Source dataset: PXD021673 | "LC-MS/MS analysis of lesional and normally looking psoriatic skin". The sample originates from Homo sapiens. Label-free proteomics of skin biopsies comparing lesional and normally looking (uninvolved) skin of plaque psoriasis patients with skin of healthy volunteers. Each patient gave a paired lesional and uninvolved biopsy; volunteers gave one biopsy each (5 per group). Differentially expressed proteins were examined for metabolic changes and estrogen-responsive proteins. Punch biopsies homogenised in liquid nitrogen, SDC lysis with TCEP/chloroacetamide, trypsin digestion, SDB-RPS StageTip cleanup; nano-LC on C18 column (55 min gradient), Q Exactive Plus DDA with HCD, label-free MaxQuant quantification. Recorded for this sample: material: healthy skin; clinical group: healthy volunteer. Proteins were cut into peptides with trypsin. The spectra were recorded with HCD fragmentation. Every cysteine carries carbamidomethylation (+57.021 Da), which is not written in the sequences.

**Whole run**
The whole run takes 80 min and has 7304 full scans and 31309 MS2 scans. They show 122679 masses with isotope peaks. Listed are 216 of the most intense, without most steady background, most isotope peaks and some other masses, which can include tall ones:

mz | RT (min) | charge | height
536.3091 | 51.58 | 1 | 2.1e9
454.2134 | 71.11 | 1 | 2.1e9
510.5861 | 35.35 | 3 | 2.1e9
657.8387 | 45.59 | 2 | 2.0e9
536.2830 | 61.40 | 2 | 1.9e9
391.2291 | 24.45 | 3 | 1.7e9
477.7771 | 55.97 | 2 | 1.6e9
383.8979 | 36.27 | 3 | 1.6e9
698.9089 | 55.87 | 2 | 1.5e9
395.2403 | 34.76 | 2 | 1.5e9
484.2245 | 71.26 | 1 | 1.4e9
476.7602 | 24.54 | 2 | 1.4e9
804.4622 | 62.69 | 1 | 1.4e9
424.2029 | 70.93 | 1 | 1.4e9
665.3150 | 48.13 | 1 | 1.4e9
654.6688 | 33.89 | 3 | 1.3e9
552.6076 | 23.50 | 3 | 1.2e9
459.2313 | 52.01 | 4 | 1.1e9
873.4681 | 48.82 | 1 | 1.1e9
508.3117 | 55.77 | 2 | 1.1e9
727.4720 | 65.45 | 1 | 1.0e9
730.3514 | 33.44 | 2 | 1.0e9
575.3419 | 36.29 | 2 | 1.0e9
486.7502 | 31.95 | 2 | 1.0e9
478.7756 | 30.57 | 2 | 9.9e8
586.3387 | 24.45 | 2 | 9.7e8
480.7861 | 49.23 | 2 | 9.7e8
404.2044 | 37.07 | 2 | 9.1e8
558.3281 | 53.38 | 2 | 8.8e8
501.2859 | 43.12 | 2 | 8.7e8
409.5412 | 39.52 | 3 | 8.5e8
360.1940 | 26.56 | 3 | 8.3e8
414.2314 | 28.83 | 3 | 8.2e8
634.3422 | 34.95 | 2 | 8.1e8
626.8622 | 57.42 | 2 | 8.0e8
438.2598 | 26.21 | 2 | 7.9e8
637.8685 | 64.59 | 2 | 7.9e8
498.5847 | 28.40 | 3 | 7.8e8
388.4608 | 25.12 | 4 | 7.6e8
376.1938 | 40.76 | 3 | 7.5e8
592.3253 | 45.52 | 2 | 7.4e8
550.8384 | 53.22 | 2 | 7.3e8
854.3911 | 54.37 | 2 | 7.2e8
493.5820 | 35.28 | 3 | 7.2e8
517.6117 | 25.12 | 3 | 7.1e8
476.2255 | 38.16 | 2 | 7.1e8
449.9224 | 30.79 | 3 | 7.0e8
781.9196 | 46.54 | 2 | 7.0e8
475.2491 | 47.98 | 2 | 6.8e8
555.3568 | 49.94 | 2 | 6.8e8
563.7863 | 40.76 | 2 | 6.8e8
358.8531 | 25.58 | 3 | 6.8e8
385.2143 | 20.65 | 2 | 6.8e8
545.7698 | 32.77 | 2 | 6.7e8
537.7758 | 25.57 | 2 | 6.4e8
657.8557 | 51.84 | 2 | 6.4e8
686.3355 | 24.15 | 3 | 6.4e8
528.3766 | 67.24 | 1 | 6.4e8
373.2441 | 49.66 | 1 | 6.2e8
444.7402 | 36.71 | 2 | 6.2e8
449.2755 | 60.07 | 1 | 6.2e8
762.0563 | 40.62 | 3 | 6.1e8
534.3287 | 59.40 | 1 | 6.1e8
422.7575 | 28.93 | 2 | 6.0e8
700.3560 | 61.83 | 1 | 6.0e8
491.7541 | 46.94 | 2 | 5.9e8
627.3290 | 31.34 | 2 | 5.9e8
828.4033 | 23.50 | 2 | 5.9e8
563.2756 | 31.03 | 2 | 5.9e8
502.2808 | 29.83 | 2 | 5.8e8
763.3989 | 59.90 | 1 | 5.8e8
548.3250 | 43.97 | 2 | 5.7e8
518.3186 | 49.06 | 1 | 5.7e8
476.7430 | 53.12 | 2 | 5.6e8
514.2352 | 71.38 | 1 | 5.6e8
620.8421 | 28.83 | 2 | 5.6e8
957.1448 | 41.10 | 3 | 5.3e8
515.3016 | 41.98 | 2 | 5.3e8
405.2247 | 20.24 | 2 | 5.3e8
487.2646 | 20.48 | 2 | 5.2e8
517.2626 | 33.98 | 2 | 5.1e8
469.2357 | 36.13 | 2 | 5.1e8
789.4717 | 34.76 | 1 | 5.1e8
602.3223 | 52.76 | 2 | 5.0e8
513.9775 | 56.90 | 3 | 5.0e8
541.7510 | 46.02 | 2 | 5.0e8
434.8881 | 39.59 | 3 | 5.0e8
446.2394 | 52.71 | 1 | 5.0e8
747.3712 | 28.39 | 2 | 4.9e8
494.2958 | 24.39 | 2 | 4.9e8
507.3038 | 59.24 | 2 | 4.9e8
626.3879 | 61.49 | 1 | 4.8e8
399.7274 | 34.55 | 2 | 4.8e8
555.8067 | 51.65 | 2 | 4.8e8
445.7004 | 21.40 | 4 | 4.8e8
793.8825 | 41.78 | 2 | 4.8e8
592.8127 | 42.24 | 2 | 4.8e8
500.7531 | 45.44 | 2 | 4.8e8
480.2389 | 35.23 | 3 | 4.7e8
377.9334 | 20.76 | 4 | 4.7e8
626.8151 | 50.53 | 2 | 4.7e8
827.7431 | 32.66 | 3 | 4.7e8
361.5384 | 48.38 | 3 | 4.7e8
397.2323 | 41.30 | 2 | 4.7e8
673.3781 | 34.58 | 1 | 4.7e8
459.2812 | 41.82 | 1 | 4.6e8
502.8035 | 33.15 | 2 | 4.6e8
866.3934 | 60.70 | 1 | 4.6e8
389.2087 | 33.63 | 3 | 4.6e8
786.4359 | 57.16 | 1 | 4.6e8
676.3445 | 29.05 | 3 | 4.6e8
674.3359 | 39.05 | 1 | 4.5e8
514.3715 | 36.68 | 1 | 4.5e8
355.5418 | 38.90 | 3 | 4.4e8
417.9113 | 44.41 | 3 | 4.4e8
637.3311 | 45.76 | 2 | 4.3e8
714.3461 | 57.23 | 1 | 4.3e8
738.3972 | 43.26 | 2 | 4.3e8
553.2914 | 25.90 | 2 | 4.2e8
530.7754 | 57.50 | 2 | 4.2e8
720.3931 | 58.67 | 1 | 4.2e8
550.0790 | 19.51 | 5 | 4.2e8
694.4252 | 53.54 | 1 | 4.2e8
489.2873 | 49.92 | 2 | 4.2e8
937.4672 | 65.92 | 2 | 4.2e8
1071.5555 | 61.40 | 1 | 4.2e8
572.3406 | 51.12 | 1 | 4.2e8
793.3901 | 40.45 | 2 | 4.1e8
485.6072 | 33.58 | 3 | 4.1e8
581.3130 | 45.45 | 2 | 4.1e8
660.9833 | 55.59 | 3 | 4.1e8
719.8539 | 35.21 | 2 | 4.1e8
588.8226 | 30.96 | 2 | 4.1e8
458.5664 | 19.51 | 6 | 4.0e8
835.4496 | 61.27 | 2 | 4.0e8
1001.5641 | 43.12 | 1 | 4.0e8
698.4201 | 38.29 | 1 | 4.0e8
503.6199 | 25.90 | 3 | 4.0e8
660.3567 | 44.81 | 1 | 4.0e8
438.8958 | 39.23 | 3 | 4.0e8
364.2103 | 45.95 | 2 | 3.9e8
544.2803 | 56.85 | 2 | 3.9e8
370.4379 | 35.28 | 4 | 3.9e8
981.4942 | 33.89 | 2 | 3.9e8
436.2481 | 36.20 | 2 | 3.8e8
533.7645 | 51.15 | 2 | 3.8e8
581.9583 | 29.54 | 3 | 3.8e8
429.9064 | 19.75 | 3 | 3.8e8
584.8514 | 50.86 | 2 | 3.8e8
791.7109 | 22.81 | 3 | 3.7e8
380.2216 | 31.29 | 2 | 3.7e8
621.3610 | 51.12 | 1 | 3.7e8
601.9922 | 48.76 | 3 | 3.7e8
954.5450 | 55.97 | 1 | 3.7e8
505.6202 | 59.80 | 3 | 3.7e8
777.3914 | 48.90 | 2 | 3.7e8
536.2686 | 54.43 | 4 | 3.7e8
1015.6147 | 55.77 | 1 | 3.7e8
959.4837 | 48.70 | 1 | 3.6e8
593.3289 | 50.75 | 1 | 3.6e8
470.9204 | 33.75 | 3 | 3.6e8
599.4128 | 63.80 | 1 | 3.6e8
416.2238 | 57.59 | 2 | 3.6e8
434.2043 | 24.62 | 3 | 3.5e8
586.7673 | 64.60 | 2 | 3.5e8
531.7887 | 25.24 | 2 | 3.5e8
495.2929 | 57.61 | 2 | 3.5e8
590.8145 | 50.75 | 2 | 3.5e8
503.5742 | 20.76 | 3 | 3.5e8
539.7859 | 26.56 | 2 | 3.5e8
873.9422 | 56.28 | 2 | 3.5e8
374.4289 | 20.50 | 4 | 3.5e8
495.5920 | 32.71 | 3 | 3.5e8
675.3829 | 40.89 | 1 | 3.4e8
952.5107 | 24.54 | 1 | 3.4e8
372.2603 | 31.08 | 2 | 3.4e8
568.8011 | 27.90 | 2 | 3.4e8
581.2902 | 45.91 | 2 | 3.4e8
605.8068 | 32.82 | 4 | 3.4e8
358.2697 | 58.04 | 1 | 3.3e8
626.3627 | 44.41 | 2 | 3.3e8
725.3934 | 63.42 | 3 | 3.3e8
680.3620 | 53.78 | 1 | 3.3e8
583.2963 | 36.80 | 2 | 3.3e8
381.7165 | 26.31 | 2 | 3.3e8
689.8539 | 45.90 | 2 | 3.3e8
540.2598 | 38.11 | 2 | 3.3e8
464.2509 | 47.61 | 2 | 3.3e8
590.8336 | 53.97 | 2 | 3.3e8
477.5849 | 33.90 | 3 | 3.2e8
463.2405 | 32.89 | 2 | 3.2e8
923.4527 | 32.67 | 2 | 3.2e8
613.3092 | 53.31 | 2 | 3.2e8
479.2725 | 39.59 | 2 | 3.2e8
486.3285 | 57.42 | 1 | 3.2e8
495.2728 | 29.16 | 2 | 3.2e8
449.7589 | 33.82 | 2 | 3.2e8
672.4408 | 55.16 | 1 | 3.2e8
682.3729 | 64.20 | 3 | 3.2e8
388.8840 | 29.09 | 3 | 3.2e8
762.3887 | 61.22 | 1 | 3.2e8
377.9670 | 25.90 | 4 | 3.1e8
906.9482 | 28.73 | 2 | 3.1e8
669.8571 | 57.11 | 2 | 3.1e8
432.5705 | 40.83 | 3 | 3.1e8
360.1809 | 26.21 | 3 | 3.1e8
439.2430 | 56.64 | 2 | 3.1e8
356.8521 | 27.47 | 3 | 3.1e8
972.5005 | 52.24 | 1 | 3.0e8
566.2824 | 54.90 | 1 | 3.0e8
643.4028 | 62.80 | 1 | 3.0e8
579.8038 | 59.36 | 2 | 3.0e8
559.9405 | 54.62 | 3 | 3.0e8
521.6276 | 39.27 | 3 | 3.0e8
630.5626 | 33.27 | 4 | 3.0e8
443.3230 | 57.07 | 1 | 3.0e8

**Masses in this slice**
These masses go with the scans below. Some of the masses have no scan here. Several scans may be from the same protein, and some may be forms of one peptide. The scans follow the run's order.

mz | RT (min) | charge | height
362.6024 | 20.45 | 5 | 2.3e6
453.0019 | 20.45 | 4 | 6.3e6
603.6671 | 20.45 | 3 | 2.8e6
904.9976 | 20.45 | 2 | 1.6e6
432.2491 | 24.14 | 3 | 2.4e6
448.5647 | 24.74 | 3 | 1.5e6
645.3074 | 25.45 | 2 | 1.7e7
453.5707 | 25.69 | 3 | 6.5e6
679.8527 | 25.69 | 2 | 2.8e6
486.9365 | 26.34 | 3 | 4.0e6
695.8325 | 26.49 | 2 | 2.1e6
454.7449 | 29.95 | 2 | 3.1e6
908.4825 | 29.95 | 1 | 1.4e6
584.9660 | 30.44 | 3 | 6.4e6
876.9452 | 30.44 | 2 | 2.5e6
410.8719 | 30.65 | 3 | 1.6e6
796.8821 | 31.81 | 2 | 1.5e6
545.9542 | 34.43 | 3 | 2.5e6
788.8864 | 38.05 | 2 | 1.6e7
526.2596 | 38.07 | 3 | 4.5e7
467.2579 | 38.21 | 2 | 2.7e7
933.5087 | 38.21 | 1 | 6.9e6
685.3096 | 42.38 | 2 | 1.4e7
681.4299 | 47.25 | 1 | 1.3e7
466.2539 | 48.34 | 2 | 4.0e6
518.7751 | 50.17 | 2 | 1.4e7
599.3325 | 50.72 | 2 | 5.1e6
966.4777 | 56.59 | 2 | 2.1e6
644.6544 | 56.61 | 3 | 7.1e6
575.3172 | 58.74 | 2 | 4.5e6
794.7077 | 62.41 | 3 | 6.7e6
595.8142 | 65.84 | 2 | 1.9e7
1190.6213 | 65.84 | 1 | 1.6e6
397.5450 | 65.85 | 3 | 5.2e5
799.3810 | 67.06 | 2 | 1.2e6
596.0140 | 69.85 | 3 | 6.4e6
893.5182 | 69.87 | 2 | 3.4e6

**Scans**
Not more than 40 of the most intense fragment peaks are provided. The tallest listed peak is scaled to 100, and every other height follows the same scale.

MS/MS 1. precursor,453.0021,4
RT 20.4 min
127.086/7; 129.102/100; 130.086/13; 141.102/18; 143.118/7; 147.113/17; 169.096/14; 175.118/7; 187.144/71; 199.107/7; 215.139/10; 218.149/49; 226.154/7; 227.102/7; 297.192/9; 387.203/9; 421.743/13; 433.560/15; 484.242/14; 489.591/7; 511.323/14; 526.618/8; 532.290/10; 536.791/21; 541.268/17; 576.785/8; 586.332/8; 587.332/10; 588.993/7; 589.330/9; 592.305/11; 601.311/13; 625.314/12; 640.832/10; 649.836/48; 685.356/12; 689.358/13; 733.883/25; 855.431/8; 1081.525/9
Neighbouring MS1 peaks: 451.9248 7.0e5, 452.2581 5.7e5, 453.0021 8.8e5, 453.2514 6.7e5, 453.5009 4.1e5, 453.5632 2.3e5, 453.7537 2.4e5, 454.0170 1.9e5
Proposed sequence: TIKPAPETEKRPQDAK (high, 99%)
Protein: Complement C3 (C3, P01024)
Assignments: 129.102 is y(1)-H2O+, 130.086 is y(1)-NH3+, 141.102 is internal-PA-CO, 147.113 is y(1)+, 169.096 is internal-PA, 187.144 is a(2)+, 199.107 is internal-PE-CO, 215.139 is b(2)+, 218.149 is y(2)+, 226.154 is internal-KP, 227.102 is internal-PE, 297.192 is internal-KPA, 421.743 is y(7)++, 433.560 is y(11)+++, 489.591 is y(13)+++, 511.323 is b(5)+, 532.290 is y(14)+++, 536.791 is y(9)++, 592.305 is y(10)-H2O++, 601.311 is y(10)++, 640.832 is y(11)-H2O++, 649.836 is y(11)++, 685.356 is y(12)++, 733.883 is y(13)++

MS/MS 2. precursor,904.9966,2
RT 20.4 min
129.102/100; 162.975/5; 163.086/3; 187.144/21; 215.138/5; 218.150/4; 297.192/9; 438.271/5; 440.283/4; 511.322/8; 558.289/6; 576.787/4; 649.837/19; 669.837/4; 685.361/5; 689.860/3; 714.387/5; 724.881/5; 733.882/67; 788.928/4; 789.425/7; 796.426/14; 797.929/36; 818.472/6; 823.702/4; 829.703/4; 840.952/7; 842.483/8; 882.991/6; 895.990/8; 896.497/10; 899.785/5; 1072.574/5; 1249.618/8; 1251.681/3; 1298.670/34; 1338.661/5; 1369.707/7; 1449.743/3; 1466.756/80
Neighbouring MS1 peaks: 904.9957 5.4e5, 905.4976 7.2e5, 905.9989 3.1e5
The same neutral mass as scan 1, in a different charge state and at about the same time. Shared peaks include scan 1's b(2)+, b(5)+, y(2)+, y(11)++, y(12)++ and y(13)++.
Proposed sequence: TIKPAPETEKRPQDAK (high, 99%)
Protein: Complement C3 (C3, P01024)
Assignments: 129.102 is y(1)-H2O+, 187.144 is a(2)+, 215.138 is b(2)+, 218.150 is y(2)+, 297.192 is internal-KPA, 440.283 is b(4)+, 511.322 is b(5)+, 558.289 is y(5)+, 649.837 is y(11)++, 685.361 is y(12)++, 714.387 is y(6)+, 724.881 is y(13)-H2O++, 733.882 is y(13)++, 788.928 is y(14)-H2O++, 789.425 is y(14)-NH3++, 796.426 is b(14)++, 797.929 is y(14)++, 842.483 is y(7)+, 895.990 is prec-H2O++, 896.497 is prec-H2O++ isotope, 1072.574 is y(9)+, 1298.670 is y(11)+, 1369.707 is y(12)+, 1449.743 is y(13)-NH3+, 1466.756 is y(13)+

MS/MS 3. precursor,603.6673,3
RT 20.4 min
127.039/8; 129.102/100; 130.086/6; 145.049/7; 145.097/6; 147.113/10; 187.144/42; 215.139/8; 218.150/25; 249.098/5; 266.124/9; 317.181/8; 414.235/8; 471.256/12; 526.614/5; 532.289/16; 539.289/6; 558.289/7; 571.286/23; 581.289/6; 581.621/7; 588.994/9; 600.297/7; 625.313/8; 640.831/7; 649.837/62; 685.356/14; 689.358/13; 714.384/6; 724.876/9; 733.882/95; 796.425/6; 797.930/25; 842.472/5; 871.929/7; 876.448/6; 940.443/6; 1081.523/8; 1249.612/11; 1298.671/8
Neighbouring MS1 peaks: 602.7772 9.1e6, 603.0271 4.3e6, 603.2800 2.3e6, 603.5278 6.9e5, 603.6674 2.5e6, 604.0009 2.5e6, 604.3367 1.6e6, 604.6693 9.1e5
Same neutral mass as scan 1, in a different charge state and at about the same time. Shared peaks include that scan's b(2)+, y(1)+, y(2)+, y(11)++, y(12)++, y(13)++ and y(14)+++.
Proposed sequence: TIKPAPETEKRPQDAK (high, 99%)
Protein: Complement C3 (C3, P01024)
Assignments: 129.102 is y(1)-H2O+, 130.086 is y(1)-NH3+, 147.113 is y(1)+, 187.144 is a(2)+, 215.139 is b(2)+, 218.150 is y(2)+, 532.289 is y(14)+++, 558.289 is y(5)+, 640.831 is y(11)-H2O++, 649.837 is y(11)++, 685.356 is y(12)++, 714.384 is y(6)+, 724.876 is y(13)-H2O++, 733.882 is y(13)++, 796.425 is b(14)++, 797.930 is y(14)++, 1298.671 is y(11)+

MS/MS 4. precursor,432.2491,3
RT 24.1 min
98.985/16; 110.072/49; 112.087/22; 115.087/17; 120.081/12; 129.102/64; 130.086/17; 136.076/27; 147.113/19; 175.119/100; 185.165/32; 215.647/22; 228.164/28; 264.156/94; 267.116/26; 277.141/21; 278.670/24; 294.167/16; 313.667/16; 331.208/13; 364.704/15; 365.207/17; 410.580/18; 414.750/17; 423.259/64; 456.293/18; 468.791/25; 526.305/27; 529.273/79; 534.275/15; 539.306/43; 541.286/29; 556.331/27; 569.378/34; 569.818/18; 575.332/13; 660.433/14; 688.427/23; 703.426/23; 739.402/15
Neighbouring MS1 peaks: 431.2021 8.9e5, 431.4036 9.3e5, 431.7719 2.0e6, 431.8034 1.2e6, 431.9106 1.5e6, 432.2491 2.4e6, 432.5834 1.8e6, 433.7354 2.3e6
Proposed sequence: SRDVAPLPQRR (high, 99%)
Protein: Envoplakin (EVPL, Q92817)
Assignments: 112.087 is immonium R-NH3, 175.119 is y(1)+, 278.670 is y(4)++, 313.667 is b(6)++, 468.791 is y(8)++, 526.305 is y(9)++, 529.273 is b(5)+, 539.306 is y(4)-NH3+, 556.331 is y(4)+

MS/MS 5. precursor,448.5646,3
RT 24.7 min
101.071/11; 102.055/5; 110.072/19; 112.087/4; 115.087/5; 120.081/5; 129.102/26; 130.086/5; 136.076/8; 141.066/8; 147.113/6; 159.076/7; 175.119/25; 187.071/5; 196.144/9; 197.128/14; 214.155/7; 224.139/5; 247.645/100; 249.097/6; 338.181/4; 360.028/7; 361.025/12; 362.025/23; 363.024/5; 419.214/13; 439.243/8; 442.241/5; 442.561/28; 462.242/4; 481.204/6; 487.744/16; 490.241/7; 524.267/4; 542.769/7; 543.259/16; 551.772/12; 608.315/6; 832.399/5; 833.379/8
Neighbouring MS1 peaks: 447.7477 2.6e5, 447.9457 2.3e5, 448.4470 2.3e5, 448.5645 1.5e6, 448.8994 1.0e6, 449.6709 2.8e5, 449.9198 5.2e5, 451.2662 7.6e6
Proposed sequence: QLQHVEDYRR (high, 99%)
Protein: Envoplakin (EVPL, Q92817)
Assignments: 101.071 is a(1)+, 102.055 is immonium E, 110.072 is immonium H, 112.087 is immonium R-NH3, 136.076 is immonium Y, 175.119 is y(1)+, 214.155 is a(2)+, 224.139 is b(2)-H2O+, 247.645 is y(3)++, 419.214 is y(6)++, 442.561 is prec-H2O+++, 481.204 is internal-HVED, 487.744 is y(7)++, 490.241 is b(4)-NH3+, 542.769 is y(8)-H2O++, 543.259 is y(8)-NH3++, 551.772 is y(8)++, 608.315 is y(9)++, 832.399 is b(7)-H2O+, 833.379 is b(7)-NH3+

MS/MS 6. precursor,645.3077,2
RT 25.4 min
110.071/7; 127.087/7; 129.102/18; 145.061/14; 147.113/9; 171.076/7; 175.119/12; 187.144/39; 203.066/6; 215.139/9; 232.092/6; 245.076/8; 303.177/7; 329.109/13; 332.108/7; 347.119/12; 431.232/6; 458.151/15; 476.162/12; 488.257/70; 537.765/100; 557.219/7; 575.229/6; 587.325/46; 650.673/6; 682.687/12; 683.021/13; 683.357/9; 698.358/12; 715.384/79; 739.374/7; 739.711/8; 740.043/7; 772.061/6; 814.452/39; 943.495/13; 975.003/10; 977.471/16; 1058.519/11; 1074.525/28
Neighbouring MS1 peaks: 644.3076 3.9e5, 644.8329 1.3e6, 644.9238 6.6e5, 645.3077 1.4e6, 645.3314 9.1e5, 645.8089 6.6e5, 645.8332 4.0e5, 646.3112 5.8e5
Proposed sequence: SGSDEVQVGQQR (high, 99%)
Protein: Complement C3 (C3, P01024)
Assignments: 145.061 is b(2)+, 175.119 is y(1)+, 203.066 is internal-SD, 232.092 is b(3)+, 245.076 is internal-DE, 303.177 is y(2)+, 329.109 is b(4)-H2O+, 332.108 is internal-SDE, 347.119 is b(4)+, 431.232 is y(3)+, 458.151 is b(5)-H2O+, 476.162 is b(5)+, 488.257 is y(4)+, 557.219 is b(6)-H2O+, 575.229 is b(6)+, 587.325 is y(5)+, 698.358 is y(6)-NH3+, 715.384 is y(6)+, 814.452 is y(7)+, 943.495 is y(8)+, 1058.519 is y(9)+

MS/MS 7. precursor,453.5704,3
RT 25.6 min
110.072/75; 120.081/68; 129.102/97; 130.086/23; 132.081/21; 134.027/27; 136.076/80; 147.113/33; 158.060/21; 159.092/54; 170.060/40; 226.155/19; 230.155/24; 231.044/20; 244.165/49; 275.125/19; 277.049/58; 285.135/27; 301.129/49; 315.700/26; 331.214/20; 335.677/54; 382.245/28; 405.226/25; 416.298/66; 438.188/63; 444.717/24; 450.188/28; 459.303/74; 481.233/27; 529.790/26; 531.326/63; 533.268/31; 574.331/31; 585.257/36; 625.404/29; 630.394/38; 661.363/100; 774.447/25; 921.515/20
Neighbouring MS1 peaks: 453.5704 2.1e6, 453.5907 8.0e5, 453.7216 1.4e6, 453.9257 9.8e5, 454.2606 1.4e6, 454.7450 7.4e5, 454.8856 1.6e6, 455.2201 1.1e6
Proposed sequence: YHHFISDGVRK (high, 99%)
Protein: Complement C3 (C3, P01024)
Assignments: 110.072 is immonium H, 120.081 is immonium F, 129.102 is y(1)-H2O+, 130.086 is y(1)-NH3+, 136.076 is immonium Y, 147.113 is y(1)+, 230.155 is y(4)++, 275.125 is internal-HH, 285.135 is internal-HF, 301.129 is b(2)+, 438.188 is b(3)+, 459.303 is y(4)+, 529.790 is y(9)++, 574.331 is y(5)+, 585.257 is b(4)+, 661.363 is y(6)+, 774.447 is y(7)+, 921.515 is y(8)+

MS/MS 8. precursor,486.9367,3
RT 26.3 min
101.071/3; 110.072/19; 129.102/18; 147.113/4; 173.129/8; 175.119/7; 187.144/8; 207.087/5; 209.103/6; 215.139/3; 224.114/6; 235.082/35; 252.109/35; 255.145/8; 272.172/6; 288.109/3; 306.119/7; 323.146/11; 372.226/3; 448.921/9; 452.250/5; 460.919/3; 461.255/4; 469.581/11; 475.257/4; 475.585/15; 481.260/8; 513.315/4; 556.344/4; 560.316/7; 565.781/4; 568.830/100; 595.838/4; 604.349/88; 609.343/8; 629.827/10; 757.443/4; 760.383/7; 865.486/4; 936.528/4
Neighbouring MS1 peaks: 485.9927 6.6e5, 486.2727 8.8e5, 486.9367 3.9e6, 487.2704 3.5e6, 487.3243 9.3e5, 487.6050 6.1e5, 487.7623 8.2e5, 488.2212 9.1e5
Proposed sequence: NHAPLREQGAIPR (fairly high, 90%)
Protein: Catenin beta-1 (CTNNB1, P35222)
Assignments: 101.071 is immonium Q, 110.072 is immonium H, 175.119 is y(1)+, 209.103 is internal-HA, 224.114 is a(2)+, 235.082 is b(2)-NH3+, 252.109 is b(2)+, 255.145 is y(2)-NH3+, 272.172 is y(2)+, 306.119 is b(3)-NH3+, 323.146 is b(3)+, 448.921 is y(12)+++, 481.260 is prec-NH3+++, 513.315 is y(5)+, 560.316 is y(10)-NH3++, 568.830 is y(10)++, 595.838 is y(11)-NH3++, 604.349 is y(11)++

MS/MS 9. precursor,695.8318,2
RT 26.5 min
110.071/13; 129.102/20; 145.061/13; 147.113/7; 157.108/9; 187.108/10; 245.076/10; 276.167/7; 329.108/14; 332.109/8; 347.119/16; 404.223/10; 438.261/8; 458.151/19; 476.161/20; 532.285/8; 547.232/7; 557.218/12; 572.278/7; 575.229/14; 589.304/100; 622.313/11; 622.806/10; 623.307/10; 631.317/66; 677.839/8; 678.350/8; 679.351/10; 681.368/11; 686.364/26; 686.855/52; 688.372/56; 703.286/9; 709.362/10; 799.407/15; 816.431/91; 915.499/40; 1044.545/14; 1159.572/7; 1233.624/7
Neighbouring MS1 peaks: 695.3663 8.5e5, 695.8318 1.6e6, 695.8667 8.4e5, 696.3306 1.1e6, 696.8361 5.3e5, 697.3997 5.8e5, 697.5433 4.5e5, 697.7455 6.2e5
Compared with scan 6, the neutral mass is about 101.05 Da heavier. Shared peaks include scan 6's b(2)+, b(4)+, b(5)+ and b(6)+. Moved by the same mass: that scan's y(1)+ to 276.167 (y(2)+ here), y(2)+ to 404.223 (y(3)+ here), y(3)+ to 532.285 (y(4)+ here), y(4)+ to 589.304 (y(5)+ here), y(5)+ to 688.372 (y(6)+ here).
Proposed sequence: SGSDEVQVGQQRT (high, 99%)
Protein: Complement C3 (C3, P01024)
Assignments: 145.061 is b(2)+, 245.076 is internal-DE, 276.167 is y(2)+, 329.108 is b(4)-H2O+, 332.109 is internal-SDE, 347.119 is b(4)+, 404.223 is y(3)+, 458.151 is b(5)-H2O+, 476.161 is b(5)+, 532.285 is y(4)+, 547.232 is a(6)+, 557.218 is b(6)-H2O+, 572.278 is y(5)-NH3+, 575.229 is b(6)+, 589.304 is y(5)+, 688.372 is y(6)+, 703.286 is b(7)+, 799.407 is y(7)-NH3+, 816.431 is y(7)+, 915.499 is y(8)+, 1044.545 is y(9)+, 1159.572 is y(10)+

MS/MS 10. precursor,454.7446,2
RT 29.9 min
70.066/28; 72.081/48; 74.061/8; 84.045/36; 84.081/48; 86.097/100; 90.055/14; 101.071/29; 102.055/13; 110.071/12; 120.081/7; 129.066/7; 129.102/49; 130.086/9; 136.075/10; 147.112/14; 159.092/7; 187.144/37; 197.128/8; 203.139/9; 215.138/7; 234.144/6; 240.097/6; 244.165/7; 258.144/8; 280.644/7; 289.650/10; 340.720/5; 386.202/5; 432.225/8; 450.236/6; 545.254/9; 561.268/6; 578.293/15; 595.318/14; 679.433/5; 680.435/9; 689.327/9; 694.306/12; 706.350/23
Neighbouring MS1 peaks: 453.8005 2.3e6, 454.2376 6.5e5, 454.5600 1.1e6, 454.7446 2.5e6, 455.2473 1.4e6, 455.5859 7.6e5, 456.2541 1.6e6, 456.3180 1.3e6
Proposed sequence: KGYTQQLA (high, 98%)
Protein: Complement C3 (C3, P01024)
Assignments: 74.061 is immonium T, 84.045 is immonium Q-NH3, 84.081 is immonium K-NH3, 86.097 is immonium L/I, 90.055 is y(1)+, 101.071 is immonium Q, 136.075 is immonium Y, 203.139 is y(2)+, 280.644 is b(5)-H2O++, 289.650 is b(5)++, 432.225 is b(4)-H2O+, 450.236 is b(4)+, 561.268 is b(5)-NH3+, 578.293 is b(5)+, 689.327 is b(6)-NH3+, 706.350 is b(6)+

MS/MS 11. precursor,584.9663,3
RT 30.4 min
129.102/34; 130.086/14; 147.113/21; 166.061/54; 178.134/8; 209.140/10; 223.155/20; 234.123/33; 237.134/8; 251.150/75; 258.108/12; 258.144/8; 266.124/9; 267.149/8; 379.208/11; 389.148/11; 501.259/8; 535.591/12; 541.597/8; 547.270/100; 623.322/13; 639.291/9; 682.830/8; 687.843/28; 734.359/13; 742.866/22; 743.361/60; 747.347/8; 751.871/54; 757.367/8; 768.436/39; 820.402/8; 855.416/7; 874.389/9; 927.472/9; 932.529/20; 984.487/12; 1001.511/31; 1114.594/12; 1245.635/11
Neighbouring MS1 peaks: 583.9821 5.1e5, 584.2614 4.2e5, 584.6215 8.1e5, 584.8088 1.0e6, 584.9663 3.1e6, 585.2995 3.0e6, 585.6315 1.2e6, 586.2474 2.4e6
Proposed sequence: IHQEMIGGLRNNNEK (high, 99%)
Protein: Complement C3 (C3, P01024)
Assignments: 129.102 is y(1)-H2O+, 130.086 is y(1)-NH3+, 147.113 is y(1)+, 223.155 is a(2)+, 251.150 is b(2)+, 258.108 is internal-QE, 258.144 is y(2)-H2O+, 266.124 is internal-HQ, 379.208 is b(3)+, 389.148 is internal-QEM, 501.259 is y(9)++, 547.270 is y(14)+++, 623.322 is y(11)++, 639.291 is b(5)+, 687.843 is y(12)++, 734.359 is b(6)-H2O+, 742.866 is y(13)-H2O++, 743.361 is y(13)-NH3++, 751.871 is y(13)++, 820.402 is y(14)++, 984.487 is y(9)-NH3+, 1001.511 is y(9)+, 1114.594 is y(10)+, 1245.635 is y(11)+

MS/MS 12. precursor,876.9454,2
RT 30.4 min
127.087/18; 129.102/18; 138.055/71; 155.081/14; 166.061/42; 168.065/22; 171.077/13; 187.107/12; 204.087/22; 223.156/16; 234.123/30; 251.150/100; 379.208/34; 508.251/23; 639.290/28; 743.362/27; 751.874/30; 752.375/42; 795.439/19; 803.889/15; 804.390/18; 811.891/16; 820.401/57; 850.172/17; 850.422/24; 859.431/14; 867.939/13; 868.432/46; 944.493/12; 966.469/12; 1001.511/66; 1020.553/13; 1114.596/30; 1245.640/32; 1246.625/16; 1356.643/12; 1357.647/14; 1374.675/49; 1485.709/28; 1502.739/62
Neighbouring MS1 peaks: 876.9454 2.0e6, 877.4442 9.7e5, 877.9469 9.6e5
The same neutral mass as scan 11, at another charge and at about the same time. Recurring here: scan 11's b(2)+, b(3)+, b(5)+, y(9)+, y(10)+, y(11)+, y(13)++ and y(14)++.
Proposed sequence: IHQEMIGGLRNNNEK (high, 99%)
Protein: Complement C3 (C3, P01024)
Assignments: 129.102 is y(1)-H2O+, 223.156 is a(2)+, 251.150 is b(2)+, 379.208 is b(3)+, 508.251 is b(4)+, 639.290 is b(5)+, 743.362 is y(13)-NH3++, 751.874 is y(13)++, 752.375 is b(6)+, 803.889 is b(14)++, 804.390 is b(14)++ isotope, 811.891 is y(14)-NH3++, 820.401 is y(14)++, 867.939 is prec-H2O++, 868.432 is prec-NH3++, 944.493 is y(8)+, 1001.511 is y(9)+, 1114.596 is y(10)+, 1245.640 is y(11)+, 1357.647 is y(12)-NH3+, 1374.675 is y(12)+, 1485.709 is y(13)-NH3+, 1502.739 is y(13)+

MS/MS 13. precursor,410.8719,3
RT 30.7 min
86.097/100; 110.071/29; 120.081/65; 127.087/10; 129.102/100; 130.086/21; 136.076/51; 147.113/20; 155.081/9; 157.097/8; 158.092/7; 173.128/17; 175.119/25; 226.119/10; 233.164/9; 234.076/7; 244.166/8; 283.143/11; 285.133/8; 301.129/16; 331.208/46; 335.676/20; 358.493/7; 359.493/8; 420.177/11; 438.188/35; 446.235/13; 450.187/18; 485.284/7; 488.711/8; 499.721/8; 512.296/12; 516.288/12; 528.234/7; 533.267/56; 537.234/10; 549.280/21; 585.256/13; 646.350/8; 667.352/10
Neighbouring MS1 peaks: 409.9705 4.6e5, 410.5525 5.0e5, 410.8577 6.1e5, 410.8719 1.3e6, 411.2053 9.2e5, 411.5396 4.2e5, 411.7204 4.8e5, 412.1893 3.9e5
Against scan 7, this peptide measures about 128.10 Da lighter. Recurring here: scan 7's b(2)+, b(3)+ and b(4)+. Shifted by that mass: that scan's y(4)+ to 331.208 (y(3)+ here), y(5)+ to 446.235 (y(4)+ here), y(6)+ to 533.267 (y(5)+ here), y(7)+ to 646.350 (y(6)+ here).
Proposed sequence: YHHFISDGVR (high, 99%)
Protein: Complement C3 (C3, P01024)
Assignments: 86.097 is immonium L/I, 110.071 is immonium H, 120.081 is immonium F, 129.102 is internal-GV-CO, 136.076 is immonium Y, 157.097 is internal-GV, 158.092 is y(1)-NH3+, 175.119 is y(1)+, 285.133 is internal-HF, 301.129 is b(2)+, 331.208 is y(3)+, 420.177 is b(3)-H2O+, 438.188 is b(3)+, 446.235 is y(4)+, 533.267 is y(5)+, 585.256 is b(4)+, 646.350 is y(6)+

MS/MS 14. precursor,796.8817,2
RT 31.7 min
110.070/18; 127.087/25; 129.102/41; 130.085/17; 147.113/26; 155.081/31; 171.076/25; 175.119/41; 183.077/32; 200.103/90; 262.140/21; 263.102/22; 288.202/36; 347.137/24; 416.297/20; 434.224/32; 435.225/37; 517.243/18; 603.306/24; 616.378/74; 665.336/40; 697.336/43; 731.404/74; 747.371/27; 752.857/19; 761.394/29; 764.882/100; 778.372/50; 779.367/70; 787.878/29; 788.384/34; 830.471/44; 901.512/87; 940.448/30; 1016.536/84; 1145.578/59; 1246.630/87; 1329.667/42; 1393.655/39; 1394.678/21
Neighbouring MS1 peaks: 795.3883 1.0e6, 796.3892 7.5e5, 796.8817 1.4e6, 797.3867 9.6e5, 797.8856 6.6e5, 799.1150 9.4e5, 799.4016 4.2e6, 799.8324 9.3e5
Proposed sequence: AQM[Oxidation]TEDAVDAERLK (high, 99%)
Protein: Complement C3 (C3, P01024)
Assignments: 129.102 is y(1)-H2O+, 130.085 is y(1)-NH3+, 147.113 is y(1)+, 183.077 is b(2)-NH3+, 200.103 is b(2)+, 347.137 is b(3)+, 416.297 is y(3)+, 616.378 is y(5)+, 665.336 is y(12)-CH4SO++, 697.336 is y(12)++, 731.404 is y(6)+, 752.857 is y(13)-NH3++, 764.882 is prec-CH4SO++, 787.878 is prec-H2O++, 788.384 is prec-H2O++ isotope, 830.471 is y(7)+, 901.512 is y(8)+, 1016.536 is y(9)+, 1145.578 is y(10)+, 1246.630 is y(11)+, 1329.667 is y(12)-CH4SO+, 1393.655 is y(12)+

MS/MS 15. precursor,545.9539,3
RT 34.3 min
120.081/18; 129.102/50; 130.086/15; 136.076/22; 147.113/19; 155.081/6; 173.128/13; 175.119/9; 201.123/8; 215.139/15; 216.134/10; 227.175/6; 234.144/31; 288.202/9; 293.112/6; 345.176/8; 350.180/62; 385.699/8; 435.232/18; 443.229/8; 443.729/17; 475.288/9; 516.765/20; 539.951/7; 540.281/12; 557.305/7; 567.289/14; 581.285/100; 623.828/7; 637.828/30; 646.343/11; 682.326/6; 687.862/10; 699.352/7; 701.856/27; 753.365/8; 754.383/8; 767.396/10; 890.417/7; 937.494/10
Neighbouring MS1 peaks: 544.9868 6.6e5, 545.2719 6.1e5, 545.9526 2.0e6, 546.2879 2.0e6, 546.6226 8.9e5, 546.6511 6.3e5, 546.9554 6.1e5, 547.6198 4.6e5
Proposed sequence: RRAAEDAVYELQSK (high, 99%)
Protein: Envoplakin (EVPL, Q92817)
Assignments: 129.102 is y(1)-H2O+, 130.086 is y(1)-NH3+, 136.076 is immonium Y, 147.113 is y(1)+, 216.134 is y(2)-H2O+, 234.144 is y(2)+, 293.112 is internal-YE, 345.176 is y(3)-NH3+, 350.180 is b(6)++, 385.699 is b(7)++, 435.232 is b(8)++, 475.288 is y(4)+, 516.765 is b(9)++, 539.951 is prec-H2O+++, 540.281 is prec-NH3+++, 581.285 is b(10)++, 637.828 is b(11)++, 682.326 is b(6)-NH3+, 699.352 is b(6)+, 701.856 is b(12)++, 753.365 is b(7)-NH3+, 767.396 is y(6)+, 937.494 is y(8)+

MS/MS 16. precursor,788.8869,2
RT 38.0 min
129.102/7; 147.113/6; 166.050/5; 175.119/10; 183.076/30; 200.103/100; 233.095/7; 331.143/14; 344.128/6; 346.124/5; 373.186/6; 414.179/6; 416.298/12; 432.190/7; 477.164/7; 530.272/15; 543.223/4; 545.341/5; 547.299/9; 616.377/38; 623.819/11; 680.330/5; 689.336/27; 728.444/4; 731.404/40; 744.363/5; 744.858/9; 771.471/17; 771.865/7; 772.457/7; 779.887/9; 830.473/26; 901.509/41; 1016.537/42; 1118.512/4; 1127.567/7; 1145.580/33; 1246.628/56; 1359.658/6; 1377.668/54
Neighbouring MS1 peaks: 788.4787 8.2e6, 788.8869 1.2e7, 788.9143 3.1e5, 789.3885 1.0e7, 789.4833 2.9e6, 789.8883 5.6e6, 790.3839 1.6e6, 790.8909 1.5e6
Against scan 14, the neutral mass is about 15.99 Da lighter. Recurring here: scan 14's y(3)+, y(5)+, y(6)+, y(7)+, y(8)+, y(9)+, y(10)+ and y(11)+. Shifted by that mass, divided by the ion's charge: scan 14's b(3)+ to 331.143, y(12)+ to 1377.668, y(12)++ to 689.336.
Proposed sequence: AQMTEDAVDAERLK (high, 99%)
Protein: Complement C3 (C3, P01024)
Assignments: 129.102 is y(1)-H2O+, 147.113 is y(1)+, 183.076 is b(2)-NH3+, 200.103 is b(2)+, 233.095 is internal-MT, 331.143 is b(3)+, 346.124 is internal-TED, 414.179 is b(4)-H2O+, 416.298 is y(3)+, 432.190 is b(4)+, 477.164 is internal-MTED, 543.223 is b(5)-H2O+, 545.341 is y(4)+, 616.377 is y(5)+, 623.819 is y(11)++, 680.330 is y(12)-H2O++, 689.336 is y(12)++, 731.404 is y(6)+, 744.363 is y(13)-H2O++, 744.858 is y(13)-NH3++, 779.887 is prec-H2O++, 830.473 is y(7)+, 901.509 is y(8)+, 1016.537 is y(9)+, 1127.567 is y(10)-H2O+, 1145.580 is y(10)+, 1246.628 is y(11)+, 1359.658 is y(12)-H2O+, 1377.668 is y(12)+

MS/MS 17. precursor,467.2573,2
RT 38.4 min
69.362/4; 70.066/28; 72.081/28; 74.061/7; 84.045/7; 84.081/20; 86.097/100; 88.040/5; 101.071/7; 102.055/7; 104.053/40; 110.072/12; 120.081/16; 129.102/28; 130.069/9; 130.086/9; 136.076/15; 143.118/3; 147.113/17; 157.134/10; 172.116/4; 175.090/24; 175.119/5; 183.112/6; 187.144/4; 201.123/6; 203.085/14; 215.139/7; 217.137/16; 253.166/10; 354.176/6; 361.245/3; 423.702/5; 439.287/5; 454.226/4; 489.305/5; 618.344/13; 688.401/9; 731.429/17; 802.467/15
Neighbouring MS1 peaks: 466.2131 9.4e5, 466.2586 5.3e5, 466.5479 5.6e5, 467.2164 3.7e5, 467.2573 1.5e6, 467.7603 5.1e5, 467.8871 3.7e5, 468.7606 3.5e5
Proposed sequence: MAIEQTIK (high, 99%)
Protein: Complement C3 (C3, P01024)
Assignments: 74.061 is immonium T, 84.045 is immonium E-H2O, 84.081 is immonium K-NH3, 86.097 is immonium L/I, 101.071 is immonium Q, 102.055 is immonium E, 104.053 is immonium M, 129.102 is y(1)-H2O+, 130.086 is y(1)-NH3+, 147.113 is y(1)+, 175.090 is a(2)+, 187.144 is internal-TI-CO, 203.085 is b(2)+, 215.139 is internal-TI, 361.245 is y(3)+, 489.305 is y(4)+, 618.344 is y(5)+, 731.429 is y(6)+, 802.467 is y(7)+

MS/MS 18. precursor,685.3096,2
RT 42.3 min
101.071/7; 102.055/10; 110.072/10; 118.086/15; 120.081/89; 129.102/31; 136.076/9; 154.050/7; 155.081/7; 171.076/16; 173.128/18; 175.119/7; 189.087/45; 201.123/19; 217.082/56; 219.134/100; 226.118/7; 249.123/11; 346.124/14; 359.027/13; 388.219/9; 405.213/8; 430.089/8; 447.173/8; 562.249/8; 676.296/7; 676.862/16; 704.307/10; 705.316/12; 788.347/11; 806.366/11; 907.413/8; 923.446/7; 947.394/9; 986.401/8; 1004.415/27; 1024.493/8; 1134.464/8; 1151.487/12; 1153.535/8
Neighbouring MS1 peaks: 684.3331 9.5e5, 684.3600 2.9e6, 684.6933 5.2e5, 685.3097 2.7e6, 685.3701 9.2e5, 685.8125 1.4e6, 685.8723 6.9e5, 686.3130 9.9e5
Proposed sequence: SEETKENEGFTV (high, 99%)
Protein: Complement C3 (C3, P01024)
Assignments: 102.055 is immonium E, 118.086 is y(1)+, 120.081 is immonium F, 189.087 is a(2)+, 201.123 is y(2)-H2O+, 217.082 is b(2)+, 219.134 is y(2)+, 249.123 is internal-FT, 346.124 is b(3)+, 405.213 is y(4)-H2O+, 447.173 is b(4)+, 704.307 is b(6)+, 923.446 is y(8)+, 947.394 is b(8)+, 986.401 is b(9)-H2O+, 1004.415 is b(9)+, 1024.493 is y(9)+, 1134.464 is b(10)-NH3+, 1151.487 is b(10)+, 1153.535 is y(10)+

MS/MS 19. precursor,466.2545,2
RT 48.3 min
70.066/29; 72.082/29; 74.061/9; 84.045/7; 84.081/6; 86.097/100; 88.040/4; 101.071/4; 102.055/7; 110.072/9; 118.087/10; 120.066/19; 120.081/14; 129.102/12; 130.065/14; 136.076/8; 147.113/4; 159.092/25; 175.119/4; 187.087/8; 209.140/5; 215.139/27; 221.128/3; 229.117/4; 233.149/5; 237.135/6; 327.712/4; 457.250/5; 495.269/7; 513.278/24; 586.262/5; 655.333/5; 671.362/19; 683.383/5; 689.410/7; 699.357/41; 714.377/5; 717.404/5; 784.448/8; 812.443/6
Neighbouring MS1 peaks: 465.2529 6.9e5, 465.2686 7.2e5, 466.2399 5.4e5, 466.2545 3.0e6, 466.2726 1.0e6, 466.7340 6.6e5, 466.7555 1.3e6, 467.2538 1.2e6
Proposed sequence: RAPSTWLT (low, 55%)
Protein: Complement C3 (C3, P01024), if the peptide is right
Assignments: 70.066 is immonium P, 74.061 is immonium T, 86.097 is immonium L/I, 102.055 is y(1)-H2O+, 120.066 is y(1)+, 159.092 is immonium W, 215.139 is y(2)-H2O+, 233.149 is y(2)+, 457.250 is prec-H2O++, 495.269 is b(5)-H2O+, 513.278 is b(5)+, 671.362 is a(6)+, 699.357 is b(6)+, 784.448 is a(7)+, 812.443 is b(7)+

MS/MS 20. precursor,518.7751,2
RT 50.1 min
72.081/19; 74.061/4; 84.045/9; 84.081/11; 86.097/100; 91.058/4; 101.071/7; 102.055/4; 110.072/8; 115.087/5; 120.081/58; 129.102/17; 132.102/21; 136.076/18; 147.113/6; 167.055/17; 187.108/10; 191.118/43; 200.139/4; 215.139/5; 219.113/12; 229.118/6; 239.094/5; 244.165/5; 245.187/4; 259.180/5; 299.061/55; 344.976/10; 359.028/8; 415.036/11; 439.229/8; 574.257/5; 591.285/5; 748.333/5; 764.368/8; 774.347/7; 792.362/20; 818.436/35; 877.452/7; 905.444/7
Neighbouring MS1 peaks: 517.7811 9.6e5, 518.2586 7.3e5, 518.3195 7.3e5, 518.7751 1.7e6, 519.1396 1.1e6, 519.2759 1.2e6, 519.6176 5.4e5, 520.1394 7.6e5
Proposed sequence: AFSDRNTLI (very low, 30%)
Protein: Complement C3 (C3, P01024), if the peptide is right
Assignments: 74.061 is immonium T, 86.097 is immonium L/I, 120.081 is immonium F, 132.102 is y(1)+, 191.118 is a(2)+, 215.139 is internal-TL, 219.113 is b(2)+, 245.187 is y(2)+, 764.368 is a(7)+, 774.347 is b(7)-H2O+, 792.362 is b(7)+, 818.436 is y(7)+, 877.452 is a(8)+, 905.444 is b(8)+

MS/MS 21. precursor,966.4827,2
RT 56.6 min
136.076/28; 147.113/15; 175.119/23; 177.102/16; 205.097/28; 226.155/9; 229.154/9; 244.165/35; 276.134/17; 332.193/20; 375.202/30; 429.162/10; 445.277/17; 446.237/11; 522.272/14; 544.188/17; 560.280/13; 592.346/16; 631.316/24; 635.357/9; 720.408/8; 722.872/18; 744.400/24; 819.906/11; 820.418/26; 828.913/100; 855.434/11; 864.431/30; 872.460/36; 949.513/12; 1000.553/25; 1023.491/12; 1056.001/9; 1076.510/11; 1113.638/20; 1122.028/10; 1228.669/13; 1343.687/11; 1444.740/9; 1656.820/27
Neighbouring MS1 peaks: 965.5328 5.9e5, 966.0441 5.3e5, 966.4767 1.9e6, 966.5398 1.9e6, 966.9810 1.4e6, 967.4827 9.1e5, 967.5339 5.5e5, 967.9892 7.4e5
Proposed sequence: GFAPDTDDLKQLANGVDR (fairly high, 90%)
Protein: Complement C3 (C3, P01024)
Assignments: 175.119 is y(1)+, 177.102 is a(2)+, 205.097 is b(2)+, 276.134 is b(3)+, 429.162 is internal-PDTD, 446.237 is y(4)+, 544.188 is internal-PDTDD, 560.280 is y(5)+, 631.316 is y(6)+, 722.872 is y(13)++, 744.400 is y(7)+, 819.906 is y(15)-H2O++, 828.913 is y(15)++, 855.434 is y(8)-NH3+, 864.431 is y(16)++, 872.460 is y(8)+, 1000.553 is y(9)+, 1113.638 is y(10)+, 1228.669 is y(11)+, 1343.687 is y(12)+, 1444.740 is y(13)+, 1656.820 is y(15)+

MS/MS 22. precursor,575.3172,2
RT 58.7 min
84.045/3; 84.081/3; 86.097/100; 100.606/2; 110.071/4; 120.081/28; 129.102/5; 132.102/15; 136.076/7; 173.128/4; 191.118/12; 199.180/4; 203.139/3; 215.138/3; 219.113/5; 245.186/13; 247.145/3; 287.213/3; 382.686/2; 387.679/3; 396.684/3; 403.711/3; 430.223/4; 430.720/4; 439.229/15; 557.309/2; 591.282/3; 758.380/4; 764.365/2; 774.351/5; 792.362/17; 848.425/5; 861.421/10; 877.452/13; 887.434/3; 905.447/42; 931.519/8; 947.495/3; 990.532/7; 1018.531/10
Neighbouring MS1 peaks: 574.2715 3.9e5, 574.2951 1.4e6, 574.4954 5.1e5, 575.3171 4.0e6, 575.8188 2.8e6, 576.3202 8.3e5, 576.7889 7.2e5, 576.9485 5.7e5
Proposed sequence: AFSDRNTLII (medium, 70%)
Protein: Complement C3 (C3, P01024), if the peptide is right
Assignments: 86.097 is immonium L/I, 120.081 is immonium F, 132.102 is y(1)+, 191.118 is a(2)+, 215.138 is internal-TL, 219.113 is b(2)+, 245.186 is y(2)+, 387.679 is b(7)-H2O++, 396.684 is b(7)++, 764.365 is a(7)+, 774.351 is b(7)-H2O+, 792.362 is b(7)+, 877.452 is a(8)+, 887.434 is b(8)-H2O+, 905.447 is b(8)+, 931.519 is y(8)+, 990.532 is a(9)+, 1018.531 is b(9)+

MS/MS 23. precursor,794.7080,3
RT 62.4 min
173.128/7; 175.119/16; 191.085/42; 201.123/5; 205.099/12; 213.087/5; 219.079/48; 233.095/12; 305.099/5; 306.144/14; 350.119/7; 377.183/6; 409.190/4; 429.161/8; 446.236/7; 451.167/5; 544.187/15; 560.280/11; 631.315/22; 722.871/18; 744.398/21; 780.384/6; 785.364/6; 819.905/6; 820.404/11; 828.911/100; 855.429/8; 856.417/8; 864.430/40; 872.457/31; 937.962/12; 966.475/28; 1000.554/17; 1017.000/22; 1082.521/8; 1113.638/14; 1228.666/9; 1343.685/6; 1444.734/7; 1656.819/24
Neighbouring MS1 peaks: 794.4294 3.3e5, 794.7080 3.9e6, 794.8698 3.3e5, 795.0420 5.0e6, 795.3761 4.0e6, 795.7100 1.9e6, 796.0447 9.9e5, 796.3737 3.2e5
Relative to scan 21, this peptide measures about 450.15 Da heavier. The peaks in common include scan 21's y(10)+, y(11)+, y(12)+, y(13)+, y(13)++, y(15)+, y(15)++ and y(16)++.
Proposed sequence: SMMTGFAPDTDDLKQLANGVDR (high, 99%)
Protein: Complement C3 (C3, P01024)
Assignments: 175.119 is y(1)+, 191.085 is a(2)+, 205.099 is internal-GF, 213.087 is internal-PD, 219.079 is b(2)+, 233.095 is internal-MT, 306.144 is internal-TGF, 350.119 is b(3)+, 377.183 is internal-TGFA, 429.161 is internal-PDTD, 446.236 is y(4)+, 451.167 is b(4)+, 544.187 is internal-PDTDD, 560.280 is y(5)+, 631.315 is y(6)+, 722.871 is y(13)++, 744.398 is y(7)+, 780.384 is y(14)++, 819.905 is y(15)-H2O++, 820.404 is y(15)-NH3++, 828.911 is y(15)++, 855.429 is y(8)-NH3+, 864.430 is y(16)++, 872.457 is y(8)+, 937.962 is y(17)++, 966.475 is y(18)++, 1000.554 is y(9)+, 1017.000 is y(19)++, 1082.521 is y(20)++, 1113.638 is y(10)+, 1228.666 is y(11)+, 1343.685 is y(12)+, 1444.734 is y(13)+, 1656.819 is y(15)+

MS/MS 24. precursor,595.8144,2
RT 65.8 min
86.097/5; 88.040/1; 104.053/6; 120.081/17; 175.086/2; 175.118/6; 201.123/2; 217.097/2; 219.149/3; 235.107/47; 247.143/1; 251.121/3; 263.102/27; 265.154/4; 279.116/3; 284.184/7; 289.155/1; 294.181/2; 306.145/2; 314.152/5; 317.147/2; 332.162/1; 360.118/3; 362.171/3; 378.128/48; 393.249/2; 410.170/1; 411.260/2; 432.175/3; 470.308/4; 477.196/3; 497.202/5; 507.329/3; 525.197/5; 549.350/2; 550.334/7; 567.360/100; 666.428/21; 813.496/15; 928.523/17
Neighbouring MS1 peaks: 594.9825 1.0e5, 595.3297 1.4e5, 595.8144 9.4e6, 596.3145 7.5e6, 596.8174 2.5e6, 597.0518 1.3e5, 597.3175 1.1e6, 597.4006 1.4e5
Proposed sequence: DFDFVPPVVR (high, 99%)
Protein: Complement C3 (C3, P01024)
Assignments: 88.040 is a(1)+, 120.081 is immonium F, 175.118 is y(1)+, 219.149 is internal-FV-CO, 235.107 is a(2)+, 247.143 is internal-FV, 263.102 is b(2)+, 284.184 is y(5)++, 294.181 is internal-VPP, 360.118 is b(3)-H2O+, 362.171 is internal-DFV, 378.128 is b(3)+, 393.249 is internal-VPPV, 410.170 is internal-FDF, 470.308 is y(4)+, 497.202 is a(4)+, 525.197 is b(4)+, 550.334 is y(5)-NH3+, 567.360 is y(5)+, 666.428 is y(6)+, 813.496 is y(7)+, 928.523 is y(8)+

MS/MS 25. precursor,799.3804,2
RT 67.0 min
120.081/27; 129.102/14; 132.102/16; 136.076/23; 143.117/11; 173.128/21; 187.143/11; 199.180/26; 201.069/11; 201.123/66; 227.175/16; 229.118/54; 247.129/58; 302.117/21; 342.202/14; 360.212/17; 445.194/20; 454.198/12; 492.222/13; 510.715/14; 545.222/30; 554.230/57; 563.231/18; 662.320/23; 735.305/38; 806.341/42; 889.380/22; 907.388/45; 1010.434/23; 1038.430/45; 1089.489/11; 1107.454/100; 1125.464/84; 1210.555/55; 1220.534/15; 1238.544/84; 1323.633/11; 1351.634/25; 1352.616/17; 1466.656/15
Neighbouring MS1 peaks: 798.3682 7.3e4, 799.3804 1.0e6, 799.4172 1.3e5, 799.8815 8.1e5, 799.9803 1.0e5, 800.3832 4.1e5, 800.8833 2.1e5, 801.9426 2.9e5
Proposed sequence: YRGDQDATMSILDI (high, 99%)
Protein: Complement C3 (C3, P01024)
Assignments: 132.102 is y(1)+, 136.076 is immonium Y, 173.128 is internal-SI-CO, 199.180 is internal-IL-CO, 201.123 is internal-SI, 227.175 is internal-IL, 229.118 is y(2)-H2O+, 247.129 is y(2)+, 342.202 is y(3)-H2O+, 360.212 is y(3)+, 445.194 is b(8)-H2O++, 454.198 is b(8)++, 492.222 is b(4)+, 510.715 is b(9)-H2O++, 554.230 is b(10)-H2O++, 563.231 is b(10)++, 735.305 is b(6)+, 806.341 is b(7)+, 889.380 is b(8)-H2O+, 907.388 is b(8)+, 1010.434 is a(9)+, 1038.430 is b(9)+, 1107.454 is b(10)-H2O+, 1125.464 is b(10)+, 1210.555 is a(11)+, 1220.534 is b(11)-H2O+, 1238.544 is b(11)+, 1323.633 is a(12)+, 1351.634 is b(12)+, 1466.656 is b(13)+

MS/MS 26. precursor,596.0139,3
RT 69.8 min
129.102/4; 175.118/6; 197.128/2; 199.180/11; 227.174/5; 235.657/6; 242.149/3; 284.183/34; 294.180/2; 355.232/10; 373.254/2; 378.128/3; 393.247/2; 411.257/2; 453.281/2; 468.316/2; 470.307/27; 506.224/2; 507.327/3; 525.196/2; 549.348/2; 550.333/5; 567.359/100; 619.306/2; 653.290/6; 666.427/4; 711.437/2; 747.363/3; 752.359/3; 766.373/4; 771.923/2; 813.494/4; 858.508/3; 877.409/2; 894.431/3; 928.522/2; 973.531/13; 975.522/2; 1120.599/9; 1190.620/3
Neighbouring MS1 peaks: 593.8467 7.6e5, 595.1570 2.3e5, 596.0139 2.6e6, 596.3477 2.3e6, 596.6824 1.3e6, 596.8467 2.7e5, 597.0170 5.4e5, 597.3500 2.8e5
Compared with scan 24, this peptide measures about 595.41 Da heavier. Shared peaks include scan 24's y(1)+, y(4)+, y(5)+, y(5)++, y(6)+, y(7)+ and y(8)+. Shifted by that mass: scan 24's b(2)+ to 858.508 (b(7)+ here), b(3)+ to 973.531 (b(8)+ here), b(4)+ to 1120.599 (b(9)+ here).
Proposed sequence: LLQLKDFDFVPPVVR (high, 99%)
Protein: Complement C3 (C3, P01024)
Assignments: 175.118 is y(1)+, 197.128 is internal-VP, 199.180 is a(2)+, 227.174 is b(2)+, 235.657 is y(4)++, 242.149 is internal-LQ, 284.183 is y(5)++, 294.180 is internal-VPP, 355.232 is b(3)+, 373.254 is y(3)+, 378.128 is internal-DFD, 393.247 is internal-VPPV, 453.281 is y(4)-NH3+, 468.316 is b(4)+, 470.307 is y(4)+, 506.224 is internal-KDFD, 525.196 is internal-DFDF, 550.333 is y(5)-NH3+, 567.359 is y(5)+, 666.427 is y(6)+, 711.437 is b(6)+, 771.923 is y(13)-NH3++, 813.494 is y(7)+, 858.508 is b(7)+, 928.522 is y(8)+, 973.531 is b(8)+, 1120.599 is b(9)+, 1190.620 is y(10)+

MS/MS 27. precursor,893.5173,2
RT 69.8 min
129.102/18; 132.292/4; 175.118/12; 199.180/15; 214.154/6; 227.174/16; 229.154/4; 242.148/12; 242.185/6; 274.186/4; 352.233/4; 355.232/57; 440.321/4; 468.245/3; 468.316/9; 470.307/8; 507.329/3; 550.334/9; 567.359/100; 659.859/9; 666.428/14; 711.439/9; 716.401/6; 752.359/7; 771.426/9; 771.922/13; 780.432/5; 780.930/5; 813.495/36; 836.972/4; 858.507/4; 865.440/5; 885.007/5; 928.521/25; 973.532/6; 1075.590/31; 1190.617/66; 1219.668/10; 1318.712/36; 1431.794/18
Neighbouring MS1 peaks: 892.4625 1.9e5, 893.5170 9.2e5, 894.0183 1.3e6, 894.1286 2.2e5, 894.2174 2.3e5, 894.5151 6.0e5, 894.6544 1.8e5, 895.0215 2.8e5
Same neutral mass as scan 26, at another charge and at about the same time. Shared peaks include scan 26's b(8)+, y(1)+, y(4)+, y(5)+, y(6)+, y(7)+, y(8)+ and y(10)+.
Proposed sequence: LLQLKDFDFVPPVVR (high, 99%)
Protein: Complement C3 (C3, P01024)
Assignments: 175.118 is y(1)+, 199.180 is a(2)+, 214.154 is internal-LQ-CO, 227.174 is b(2)+, 242.148 is internal-LQ, 242.185 is internal-LK, 274.186 is y(2)+, 355.232 is b(3)+, 440.321 is a(4)+, 468.316 is b(4)+, 470.307 is y(4)+, 550.334 is y(5)-NH3+, 567.359 is y(5)+, 659.859 is y(11)++, 666.428 is y(6)+, 711.439 is b(6)+, 716.401 is y(12)++, 771.426 is y(13)-H2O++, 771.922 is y(13)-NH3++, 780.432 is y(13)++, 780.930 is y(13)++ isotope, 813.495 is y(7)+, 836.972 is y(14)++, 858.507 is b(7)+, 885.007 is prec-NH3++, 928.521 is y(8)+, 973.532 is b(8)+, 1075.590 is y(9)+, 1190.617 is y(10)+, 1219.668 is b(10)+, 1318.712 is y(11)+, 1431.794 is y(12)+

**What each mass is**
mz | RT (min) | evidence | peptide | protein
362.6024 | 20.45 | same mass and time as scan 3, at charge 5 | TIKPAPETEKRPQDAK | C3
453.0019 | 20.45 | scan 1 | TIKPAPETEKRPQDAK | C3
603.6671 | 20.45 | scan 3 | TIKPAPETEKRPQDAK | C3
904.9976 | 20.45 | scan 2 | TIKPAPETEKRPQDAK | C3
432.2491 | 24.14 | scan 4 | SRDVAPLPQRR | EVPL
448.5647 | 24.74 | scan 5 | QLQHVEDYRR | EVPL
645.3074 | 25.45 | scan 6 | SGSDEVQVGQQR | C3
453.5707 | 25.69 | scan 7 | YHHFISDGVRK | C3
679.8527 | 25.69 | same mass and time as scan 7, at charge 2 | YHHFISDGVRK | C3
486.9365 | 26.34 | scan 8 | NHAPLREQGAIPR | CTNNB1
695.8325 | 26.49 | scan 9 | SGSDEVQVGQQRT | C3
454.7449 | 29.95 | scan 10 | KGYTQQLA | C3
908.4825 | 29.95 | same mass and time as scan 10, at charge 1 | KGYTQQLA | C3
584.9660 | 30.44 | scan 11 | IHQEMIGGLRNNNEK | C3
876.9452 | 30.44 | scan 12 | IHQEMIGGLRNNNEK | C3
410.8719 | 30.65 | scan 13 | YHHFISDGVR | C3
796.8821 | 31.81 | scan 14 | AQM[Oxidation]TEDAVDAERLK | C3
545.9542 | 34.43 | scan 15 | RRAAEDAVYELQSK | EVPL
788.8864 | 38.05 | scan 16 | AQMTEDAVDAERLK | C3
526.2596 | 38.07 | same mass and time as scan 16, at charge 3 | AQMTEDAVDAERLK | C3
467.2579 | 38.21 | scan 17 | MAIEQTIK | C3
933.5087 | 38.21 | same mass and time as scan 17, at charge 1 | MAIEQTIK | C3
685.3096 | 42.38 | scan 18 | SEETKENEGFTV | C3
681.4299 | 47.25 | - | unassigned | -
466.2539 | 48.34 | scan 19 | RAPSTWLT (uncertain) | C3, if the peptide is right
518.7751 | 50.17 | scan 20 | AFSDRNTLI (only a guess) | C3, if the peptide is right
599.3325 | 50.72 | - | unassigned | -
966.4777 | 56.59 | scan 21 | GFAPDTDDLKQLANGVDR | C3
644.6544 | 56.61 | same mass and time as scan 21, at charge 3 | GFAPDTDDLKQLANGVDR | C3
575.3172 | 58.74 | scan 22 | AFSDRNTLII (uncertain) | C3, if the peptide is right
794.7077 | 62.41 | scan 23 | SMMTGFAPDTDDLKQLANGVDR | C3
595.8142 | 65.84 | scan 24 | DFDFVPPVVR | C3
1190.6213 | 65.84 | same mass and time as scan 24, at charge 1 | DFDFVPPVVR | C3
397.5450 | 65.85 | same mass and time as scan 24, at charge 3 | DFDFVPPVVR | C3
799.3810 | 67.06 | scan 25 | YRGDQDATMSILDI | C3
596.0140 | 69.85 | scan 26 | LLQLKDFDFVPPVVR | C3
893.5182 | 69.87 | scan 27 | LLQLKDFDFVPPVVR | C3

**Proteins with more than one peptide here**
- Scans 1, 2, 3, 6, 7, 9, 10, 11, 12, 13, 14, 16, 17, 18, 21, 23, 24, 25, 26 and 27: 15 peptides of Complement C3 (C3, P01024). These scans cover residues 917-927, 988-1001, 1051-1058, 1125-1139, 1240-1254, 1321-1332, 1366-1381, 1392-1427 and 1563-1583 of its 1663 residues. Scans 19, 20 and 22 may belong here too.
- Scans 4, 5 and 15: 3 peptides of Envoplakin (EVPL, Q92817). These scans cover residues 328-337, 399-409 and 1344-1357 of its 2033 residues.